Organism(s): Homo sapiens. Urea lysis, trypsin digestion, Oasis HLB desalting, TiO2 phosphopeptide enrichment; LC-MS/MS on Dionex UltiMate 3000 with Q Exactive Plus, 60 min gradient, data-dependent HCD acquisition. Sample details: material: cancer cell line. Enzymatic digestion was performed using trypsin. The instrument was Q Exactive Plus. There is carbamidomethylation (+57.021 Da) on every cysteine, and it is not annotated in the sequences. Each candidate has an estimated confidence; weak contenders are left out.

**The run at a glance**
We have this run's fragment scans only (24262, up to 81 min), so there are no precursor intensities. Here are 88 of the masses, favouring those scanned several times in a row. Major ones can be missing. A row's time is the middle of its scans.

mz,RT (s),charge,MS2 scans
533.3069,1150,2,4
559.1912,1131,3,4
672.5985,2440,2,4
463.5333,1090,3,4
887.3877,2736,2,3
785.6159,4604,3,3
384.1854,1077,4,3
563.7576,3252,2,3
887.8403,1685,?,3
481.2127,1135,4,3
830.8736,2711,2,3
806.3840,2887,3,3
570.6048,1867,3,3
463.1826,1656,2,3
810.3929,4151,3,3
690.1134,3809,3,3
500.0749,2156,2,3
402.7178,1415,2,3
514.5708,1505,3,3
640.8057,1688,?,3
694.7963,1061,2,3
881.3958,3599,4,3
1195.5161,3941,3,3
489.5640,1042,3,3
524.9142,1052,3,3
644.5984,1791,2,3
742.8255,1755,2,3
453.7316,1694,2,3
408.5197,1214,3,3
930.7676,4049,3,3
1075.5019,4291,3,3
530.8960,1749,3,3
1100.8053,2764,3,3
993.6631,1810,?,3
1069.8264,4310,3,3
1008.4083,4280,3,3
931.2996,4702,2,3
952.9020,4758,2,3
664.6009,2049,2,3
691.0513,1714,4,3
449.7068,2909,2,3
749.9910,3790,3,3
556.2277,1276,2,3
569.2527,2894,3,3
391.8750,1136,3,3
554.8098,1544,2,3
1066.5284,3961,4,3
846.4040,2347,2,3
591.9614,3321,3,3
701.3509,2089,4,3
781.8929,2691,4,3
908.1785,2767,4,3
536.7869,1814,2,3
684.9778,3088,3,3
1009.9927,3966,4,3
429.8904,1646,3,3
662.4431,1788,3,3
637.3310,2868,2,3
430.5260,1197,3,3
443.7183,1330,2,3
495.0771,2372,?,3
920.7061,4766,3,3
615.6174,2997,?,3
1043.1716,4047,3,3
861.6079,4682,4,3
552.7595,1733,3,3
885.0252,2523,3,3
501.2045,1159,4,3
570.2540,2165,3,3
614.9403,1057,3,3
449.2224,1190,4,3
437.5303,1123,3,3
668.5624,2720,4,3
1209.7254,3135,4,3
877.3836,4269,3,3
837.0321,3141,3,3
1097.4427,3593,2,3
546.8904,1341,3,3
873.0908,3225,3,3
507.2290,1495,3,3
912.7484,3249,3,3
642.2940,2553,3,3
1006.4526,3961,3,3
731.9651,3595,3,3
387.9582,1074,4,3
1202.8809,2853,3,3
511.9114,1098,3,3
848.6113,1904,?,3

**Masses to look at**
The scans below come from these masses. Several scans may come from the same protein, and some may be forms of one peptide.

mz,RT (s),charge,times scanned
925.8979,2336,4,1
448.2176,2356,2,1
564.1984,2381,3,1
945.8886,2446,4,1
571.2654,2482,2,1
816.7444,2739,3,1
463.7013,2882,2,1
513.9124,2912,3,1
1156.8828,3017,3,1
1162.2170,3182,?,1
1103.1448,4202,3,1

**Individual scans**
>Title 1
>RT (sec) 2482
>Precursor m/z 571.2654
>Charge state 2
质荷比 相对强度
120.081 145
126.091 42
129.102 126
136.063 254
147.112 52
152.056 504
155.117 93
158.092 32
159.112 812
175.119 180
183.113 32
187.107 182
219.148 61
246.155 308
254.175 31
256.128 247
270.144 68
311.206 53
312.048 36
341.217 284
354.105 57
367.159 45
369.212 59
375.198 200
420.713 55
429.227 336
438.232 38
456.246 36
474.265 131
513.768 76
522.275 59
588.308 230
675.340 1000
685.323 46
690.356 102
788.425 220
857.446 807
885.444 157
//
Interpretation: SVS(ph)LSNVEAR
Confidence: 0.99
Next best: nothing close
Source protein: Cytosolic phospholipase A2 (PLA2G4A, P47712)
Marked peaks: 175.119 (y1 +R); 246.155 (y2 +A); 375.198 (y3 +E); 474.265 (y4 +V); 588.308 (y5 +N); 675.340 (y6 +S); 788.425 (y7 +L); 187.107 (b2 +SV); 354.105 (b3 +S(ph)); 158.092 (y1-NH3); 857.446 (y8-H3PO4); 429.227 (y8-H3PO4²⁺); 256.128 (b3-H3PO4); 369.212 (b4-H3PO4); 456.246 (b5-H3PO4); 159.112 (a2); 522.275 (p-H3PO4²⁺)

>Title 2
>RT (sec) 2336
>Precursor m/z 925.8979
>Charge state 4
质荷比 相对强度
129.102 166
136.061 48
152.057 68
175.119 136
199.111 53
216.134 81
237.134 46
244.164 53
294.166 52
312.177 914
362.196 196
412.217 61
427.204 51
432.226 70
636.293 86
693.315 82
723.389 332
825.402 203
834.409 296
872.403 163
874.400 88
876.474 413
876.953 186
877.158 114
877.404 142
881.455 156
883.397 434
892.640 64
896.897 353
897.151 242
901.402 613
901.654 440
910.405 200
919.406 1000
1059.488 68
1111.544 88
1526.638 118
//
Interpretation: KSS(ph)FNVSDVARPEAAGS(ph)PPEEGGCTEGTPAKDHR
Confidence: 0.40
Next best: KSSFNVS(ph)DVARPEAAGS(ph)PPEEGGCTEGTPAKDHR [0.30]; KS(ph)SFNVSDVARPEAAGS(ph)PPEEGGCTEGTPAKDHR [0.10]; KSS(ph)FNVS(ph)DVARPEAAGSPPEEGGCTEGTPAKDHR [0.05]
Same sequence; the site is what is uncertain.
Source protein: Rho GTPase-activating protein 45 (ARHGAP45, Q92619)
Marked peaks for the leading candidate: 175.119 (y1 +R); 312.177 (y2 +H); 427.204 (y3 +D); 723.389 (y6 +PAK); 362.196 (y6²⁺); 881.455 (y8 +GT); 1111.544 (y10 +TE); 693.315 (y13²⁺ +GGC); 919.406 (y17²⁺); 216.134 (b2 +KS); 636.293 (b11²⁺); 294.166 (y2-H2O); 910.405 (y17-H2O²⁺); 199.111 (b2-NH3); 432.226 (b4-H3PO4); 883.397 (b17-H3PO4²⁺); 901.402 (p-H3PO4⁴⁺); 412.217 (internal-PAKD); 901.654 (p-H3PO4⁴⁺ isotope)

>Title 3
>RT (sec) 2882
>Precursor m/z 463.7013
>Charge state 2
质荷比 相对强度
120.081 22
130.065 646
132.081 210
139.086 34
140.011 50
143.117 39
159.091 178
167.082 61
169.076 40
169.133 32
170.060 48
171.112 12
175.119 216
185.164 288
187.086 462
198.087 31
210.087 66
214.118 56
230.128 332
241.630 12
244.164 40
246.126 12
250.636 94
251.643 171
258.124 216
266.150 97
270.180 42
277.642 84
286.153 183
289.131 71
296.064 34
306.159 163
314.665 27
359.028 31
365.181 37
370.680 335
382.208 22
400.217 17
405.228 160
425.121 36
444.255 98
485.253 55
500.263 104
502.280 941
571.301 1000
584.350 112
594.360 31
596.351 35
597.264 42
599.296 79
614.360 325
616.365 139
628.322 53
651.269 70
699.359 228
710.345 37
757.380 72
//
Interpretation: AWS(ph)PVMR
Confidence: 0.99
Next best: nothing close
Source protein: Rho GTPase-activating protein 45 (ARHGAP45, Q92619)
Marked peaks: 175.119 (y1 +R); 306.159 (y2 +M); 405.228 (y3 +V); 502.280 (y4 +P); 251.643 (y4²⁺); 258.124 (b2 +AW); 425.121 (b3 +S(ph)); 289.131 (y2-NH3); 485.253 (y4-NH3); 571.301 (y5-H3PO4); 651.269 (y5-H2O); 286.153 (y5-H3PO4²⁺); 757.380 (y6-H3PO4); 230.128 (a2); 159.091 (Imm-W)

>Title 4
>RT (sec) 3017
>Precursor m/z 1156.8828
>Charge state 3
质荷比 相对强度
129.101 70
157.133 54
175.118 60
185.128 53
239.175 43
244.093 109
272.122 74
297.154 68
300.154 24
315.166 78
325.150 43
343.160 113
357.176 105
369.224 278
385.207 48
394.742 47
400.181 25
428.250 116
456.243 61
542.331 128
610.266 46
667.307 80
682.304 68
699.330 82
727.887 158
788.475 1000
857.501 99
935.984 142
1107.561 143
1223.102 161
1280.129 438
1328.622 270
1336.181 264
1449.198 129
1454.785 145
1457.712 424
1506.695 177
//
Interpretation: IADGVNEINTENMVSSIEPEKQDS(ph)PPPKPPR
Confidence: 0.90
Next best: nothing close
Source protein: Tyrosine-protein phosphatase non-receptor type 12 (PTPN12, Q05209)
Marked peaks: 175.118 (y1 +R); 369.224 (y3 +PP); 788.475 (y7); 394.742 (y7²⁺); 185.128 (b2 +IA); 300.154 (b3 +D); 357.176 (b4 +G); 456.243 (b5 +V); 699.330 (b7 +NE); 857.501 (y8-H3PO4); 727.887 (y13-H3PO4²⁺); 935.984 (y17-H3PO4²⁺); 1223.102 (y22-H3PO4²⁺); 1280.129 (y23-H3PO4²⁺); 682.304 (b7-NH3); 157.133 (a2); 428.250 (a5); 244.093 (internal-NE); 272.122 (internal-DGV); 325.150 (internal-VNE-H2O); 343.160 (internal-VNE); 400.181 (internal-GVNE)

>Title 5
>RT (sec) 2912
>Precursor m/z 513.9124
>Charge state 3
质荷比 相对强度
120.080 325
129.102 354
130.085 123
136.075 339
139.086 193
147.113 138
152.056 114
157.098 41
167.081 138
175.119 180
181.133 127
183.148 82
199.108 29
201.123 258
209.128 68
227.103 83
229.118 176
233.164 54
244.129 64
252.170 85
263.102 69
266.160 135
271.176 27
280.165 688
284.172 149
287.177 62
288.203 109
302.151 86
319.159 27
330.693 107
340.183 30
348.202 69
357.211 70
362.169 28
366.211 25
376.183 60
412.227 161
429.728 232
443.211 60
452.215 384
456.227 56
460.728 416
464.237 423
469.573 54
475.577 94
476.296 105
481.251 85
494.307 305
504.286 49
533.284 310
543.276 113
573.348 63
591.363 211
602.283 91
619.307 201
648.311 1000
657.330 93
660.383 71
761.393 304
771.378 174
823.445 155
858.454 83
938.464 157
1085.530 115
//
Interpretation: no reliable match

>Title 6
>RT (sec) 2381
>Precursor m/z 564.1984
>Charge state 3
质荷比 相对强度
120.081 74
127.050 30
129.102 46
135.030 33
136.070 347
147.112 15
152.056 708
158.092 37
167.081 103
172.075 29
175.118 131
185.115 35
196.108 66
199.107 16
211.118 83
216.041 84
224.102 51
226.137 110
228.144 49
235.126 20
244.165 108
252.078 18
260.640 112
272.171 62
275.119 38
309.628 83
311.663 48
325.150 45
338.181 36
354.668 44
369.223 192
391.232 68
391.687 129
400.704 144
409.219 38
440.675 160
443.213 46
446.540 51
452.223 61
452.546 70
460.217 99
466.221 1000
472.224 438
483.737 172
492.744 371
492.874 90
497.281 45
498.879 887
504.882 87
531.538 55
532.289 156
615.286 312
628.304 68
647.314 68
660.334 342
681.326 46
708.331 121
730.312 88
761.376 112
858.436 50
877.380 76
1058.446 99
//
Interpretation: S(ph)RS(ph)RS(ph)FDYNYR
Confidence: 0.90
Next best: nothing close
Source protein: Serine/arginine-rich splicing factor 10 (SRSF10, O75494)
Marked peaks: 175.118 (y1 +R); 338.181 (y2 +Y); 452.223 (y3 +N); 615.286 (y4 +Y); 730.312 (y5 +D); 877.380 (y6 +F); 158.092 (y1-NH3); 275.119 (b4-H3PO4²⁺); 531.538 (p-H3PO4³⁺); 120.081 (Imm-F)

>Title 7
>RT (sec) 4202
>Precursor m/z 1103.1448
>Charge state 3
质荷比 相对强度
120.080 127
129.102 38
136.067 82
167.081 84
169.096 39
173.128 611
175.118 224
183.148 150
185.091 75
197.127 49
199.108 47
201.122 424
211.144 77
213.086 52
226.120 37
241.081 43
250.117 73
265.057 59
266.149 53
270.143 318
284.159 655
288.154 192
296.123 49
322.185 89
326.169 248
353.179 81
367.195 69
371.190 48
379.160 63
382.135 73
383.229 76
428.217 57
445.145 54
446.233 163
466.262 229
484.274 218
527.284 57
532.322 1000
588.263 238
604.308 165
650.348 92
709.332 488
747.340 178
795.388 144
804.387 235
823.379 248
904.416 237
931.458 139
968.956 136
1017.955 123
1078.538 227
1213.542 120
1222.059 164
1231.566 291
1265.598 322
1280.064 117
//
Interpretation: TVSLT(ph)PS(ph)PTTQVETPDLVDHDNTS(ph)PLFR
Confidence: 0.65
Next best: TVSLT(ph)PS(ph)PTTQVETPDLVDHDNT(ph)SPLFR [0.10]
Same sequence; the site is what is uncertain.
Source protein: Tyrosine-protein phosphatase non-receptor type 12 (PTPN12, Q05209), if the peptide is right
Marked peaks for the leading candidate: 175.118 (y1 +R); 322.185 (y2 +F); 532.322 (y4 +PL); 747.340 (y12²⁺); 1017.955 (y17²⁺); 1231.566 (y21²⁺); 201.122 (b2 +TV); 288.154 (b3 +S); 931.458 (y8-H3PO4); 804.387 (y14-H3PO4²⁺); 270.143 (b3-H2O); 383.229 (b4-H2O); 484.274 (b5-H3PO4); 173.128 (a2); 183.148 (internal-PL-CO); 185.091 (internal-PD-CO); 199.108 (internal-PT); 211.144 (internal-PL); 213.086 (internal-PD); 265.057 (internal-PS(ph)); 326.169 (internal-PDL); 382.135 (internal-SLT(ph)); 527.284 (internal-PTTQV); 120.080 (Imm-F)

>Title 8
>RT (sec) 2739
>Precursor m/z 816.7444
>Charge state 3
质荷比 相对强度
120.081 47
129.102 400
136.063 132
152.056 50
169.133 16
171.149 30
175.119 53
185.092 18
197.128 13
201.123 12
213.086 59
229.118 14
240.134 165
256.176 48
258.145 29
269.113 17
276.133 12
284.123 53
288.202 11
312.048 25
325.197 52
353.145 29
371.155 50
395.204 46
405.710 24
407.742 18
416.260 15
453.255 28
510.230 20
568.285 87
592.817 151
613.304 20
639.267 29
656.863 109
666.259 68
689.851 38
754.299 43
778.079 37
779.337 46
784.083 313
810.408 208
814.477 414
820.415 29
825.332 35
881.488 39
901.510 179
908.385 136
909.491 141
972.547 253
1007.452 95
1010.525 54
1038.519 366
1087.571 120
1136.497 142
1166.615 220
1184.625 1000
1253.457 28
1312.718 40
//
Interpretation: RVS(ph)QDLEVEKPDASPTSLQLR
Confidence: 0.99
Next best: nothing close
Source protein: SAM and SH3 domain-containing protein 1 (SASH1, O94885)
Marked peaks: 175.119 (y1 +R); 288.202 (y2 +L); 416.260 (y3 +Q); 814.477 (y7); 407.742 (y7²⁺); 901.510 (y8 +S); 972.547 (y9 +A); 1087.571 (y10 +D); 1184.625 (y11 +P); 592.817 (y11²⁺); 1312.718 (y12 +K); 656.863 (y12²⁺); 256.176 (b2 +RV); 666.259 (b5 +S(ph)QD); 779.337 (b6 +L); 908.385 (b7 +E); 1007.452 (b8 +V); 1136.497 (b9 +E); 120.081 (b2-NH3²⁺); 325.197 (b3-H3PO4); 453.255 (b4-H3PO4); 568.285 (b5-H3PO4); 810.408 (b7-H3PO4); 405.710 (b7-H3PO4²⁺); 1038.519 (b9-H3PO4); 1166.615 (b10-H3PO4); 689.851 (b12-H3PO4²⁺); 784.083 (p-H3PO4³⁺); 185.092 (internal-SP); 201.123 (internal-SL); 213.086 (internal-PD); 229.118 (internal-DL); 240.134 (internal-EK-H2O); 258.145 (internal-EK); 284.123 (internal-PDA); 371.155 (internal-PDAS)

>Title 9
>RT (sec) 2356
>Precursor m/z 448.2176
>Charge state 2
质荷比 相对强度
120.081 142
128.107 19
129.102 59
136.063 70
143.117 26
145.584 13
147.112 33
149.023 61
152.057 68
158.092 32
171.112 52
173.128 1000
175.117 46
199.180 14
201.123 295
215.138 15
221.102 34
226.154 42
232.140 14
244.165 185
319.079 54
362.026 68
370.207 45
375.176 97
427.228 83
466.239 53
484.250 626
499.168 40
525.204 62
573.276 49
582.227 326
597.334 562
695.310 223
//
Interpretation: SLLGGGS(ph)PK
Confidence: 0.99
Next best: nothing close
Source protein: Nipped-B-like protein (NIPBL, Q6KC79)
Marked peaks: 147.112 (y1 +K); 244.165 (y2 +P); 525.204 (y5 +GGS(ph)); 582.227 (y6 +G); 695.310 (y7 +L); 201.123 (b2 +SL); 129.102 (y1-H2O); 226.154 (y2-H2O); 370.207 (y4-H3PO4); 427.228 (y5-H3PO4); 484.250 (y6-H3PO4); 597.334 (y7-H3PO4); 173.128 (a2); 143.117 (internal-LG-CO); 171.112 (internal-LG)

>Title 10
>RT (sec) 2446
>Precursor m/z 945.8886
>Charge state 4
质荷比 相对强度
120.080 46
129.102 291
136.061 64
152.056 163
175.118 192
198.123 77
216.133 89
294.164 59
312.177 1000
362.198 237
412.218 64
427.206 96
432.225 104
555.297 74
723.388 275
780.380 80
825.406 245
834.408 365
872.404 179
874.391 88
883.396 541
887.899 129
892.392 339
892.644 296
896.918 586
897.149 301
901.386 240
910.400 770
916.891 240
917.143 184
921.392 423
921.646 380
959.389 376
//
Interpretation: KSSFNVS(ph)DVARPEAAGS(ph)PPEEGGCTEGT(ph)PAKDHR
Confidence: 0.20
Next best: KSS(ph)FNVSDVARPEAAGS(ph)PPEEGGCTEGT(ph)PAKDHR [0.20]; KS(ph)SFNVSDVARPEAAGS(ph)PPEEGGCTEGT(ph)PAKDHR [0.05]; KSS(ph)FNVSDVARPEAAGS(ph)PPEEGGCT(ph)EGTPAKDHR [0.05]
Same sequence; the site is what is uncertain.
Source protein: Rho GTPase-activating protein 45 (ARHGAP45, Q92619), if the peptide is right
Marked peaks for the leading candidate: 175.118 (y1 +R); 312.177 (y2 +H); 427.206 (y3 +D); 555.297 (y4 +K); 723.388 (y6 +PA); 362.198 (y6²⁺); 959.389 (y17²⁺); 216.133 (b2 +KS); 294.164 (y2-H2O); 910.400 (y17-H3PO4²⁺); 198.123 (b2-H2O); 432.225 (b4-H2O); 883.396 (b17-H3PO4²⁺); 921.392 (p-H3PO4⁴⁺); 412.218 (internal-PAKD); 120.080 (Imm-F); 921.646 (p-H3PO4⁴⁺ isotope)

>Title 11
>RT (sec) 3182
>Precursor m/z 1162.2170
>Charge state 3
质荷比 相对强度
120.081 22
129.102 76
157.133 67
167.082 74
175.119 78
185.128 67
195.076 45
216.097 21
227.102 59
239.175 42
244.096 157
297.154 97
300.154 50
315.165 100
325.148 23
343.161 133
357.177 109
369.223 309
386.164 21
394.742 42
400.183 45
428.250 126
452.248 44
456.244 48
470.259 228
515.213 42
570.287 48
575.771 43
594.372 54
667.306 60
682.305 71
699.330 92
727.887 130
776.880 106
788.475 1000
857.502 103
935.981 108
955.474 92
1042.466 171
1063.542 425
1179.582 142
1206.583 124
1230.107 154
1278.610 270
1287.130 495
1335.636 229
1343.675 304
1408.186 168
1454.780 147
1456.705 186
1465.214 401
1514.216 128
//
Against scan 4, the neutral mass is about 16.00 Da heavier. Shared peaks include scan 4's b3, b4, b5, b7, y1, y3, y7 and y7²⁺.
Interpretation: IADGVNEINTENM(ox)VSSIEPEKQDS(ph)PPPKPPR
Confidence: 0.90
Next best: nothing close
Source protein: Tyrosine-protein phosphatase non-receptor type 12 (PTPN12, Q05209)
Marked peaks: 175.119 (y1 +R); 369.223 (y3 +PP); 594.372 (y5 +PK); 788.475 (y7 +PP); 394.742 (y7²⁺); 955.474 (y8 +S(ph)); 776.880 (y13²⁺); 185.128 (b2 +IA); 300.154 (b3 +D); 357.177 (b4 +G); 456.244 (b5 +V); 570.287 (b6 +N); 699.330 (b7 +E); 857.502 (y8-H3PO4); 1454.780 (y13-H3PO4); 727.887 (y13-H3PO4²⁺); 935.981 (y17-H3PO4²⁺); 682.305 (b7-NH3); 157.133 (a2); 428.250 (a5); 325.148 (internal-VNE-H2O); 343.161 (internal-VNE); 386.164 (internal-DGVN); 400.183 (internal-GVNE)

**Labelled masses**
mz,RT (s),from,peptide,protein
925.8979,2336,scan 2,KSS(ph)FNVSDVARPEAAGS(ph)PPEEGGCTEGTPAKDHR (site uncertain),ARHGAP45
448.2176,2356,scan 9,SLLGGGS(ph)PK,NIPBL
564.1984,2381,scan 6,S(ph)RS(ph)RS(ph)FDYNYR,SRSF10
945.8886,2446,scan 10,KSSFNVS(ph)DVARPEAAGS(ph)PPEEGGCTEGT(ph)PAKDHR (only a guess),"ARHGAP45, if the peptide is right"
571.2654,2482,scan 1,SVS(ph)LSNVEAR,PLA2G4A
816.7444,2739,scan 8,RVS(ph)QDLEVEKPDASPTSLQLR,SASH1
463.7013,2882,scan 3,AWS(ph)PVMR,ARHGAP45
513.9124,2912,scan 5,unassigned,-
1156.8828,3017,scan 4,IADGVNEINTENMVSSIEPEKQDS(ph)PPPKPPR,PTPN12
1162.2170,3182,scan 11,IADGVNEINTENM(ox)VSSIEPEKQDS(ph)PPPKPPR,PTPN12
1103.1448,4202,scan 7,TVSLT(ph)PS(ph)PTTQVETPDLVDHDNTS(ph)PLFR (uncertain),"PTPN12, if the peptide is right"

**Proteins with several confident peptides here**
- Scans 2 and 3: 2 peptides of Rho GTPase-activating protein 45 (ARHGAP45, Q92619). These scans cover residues 567-573 and 576-609 of its 1136 residues. Scan 10 may belong here too.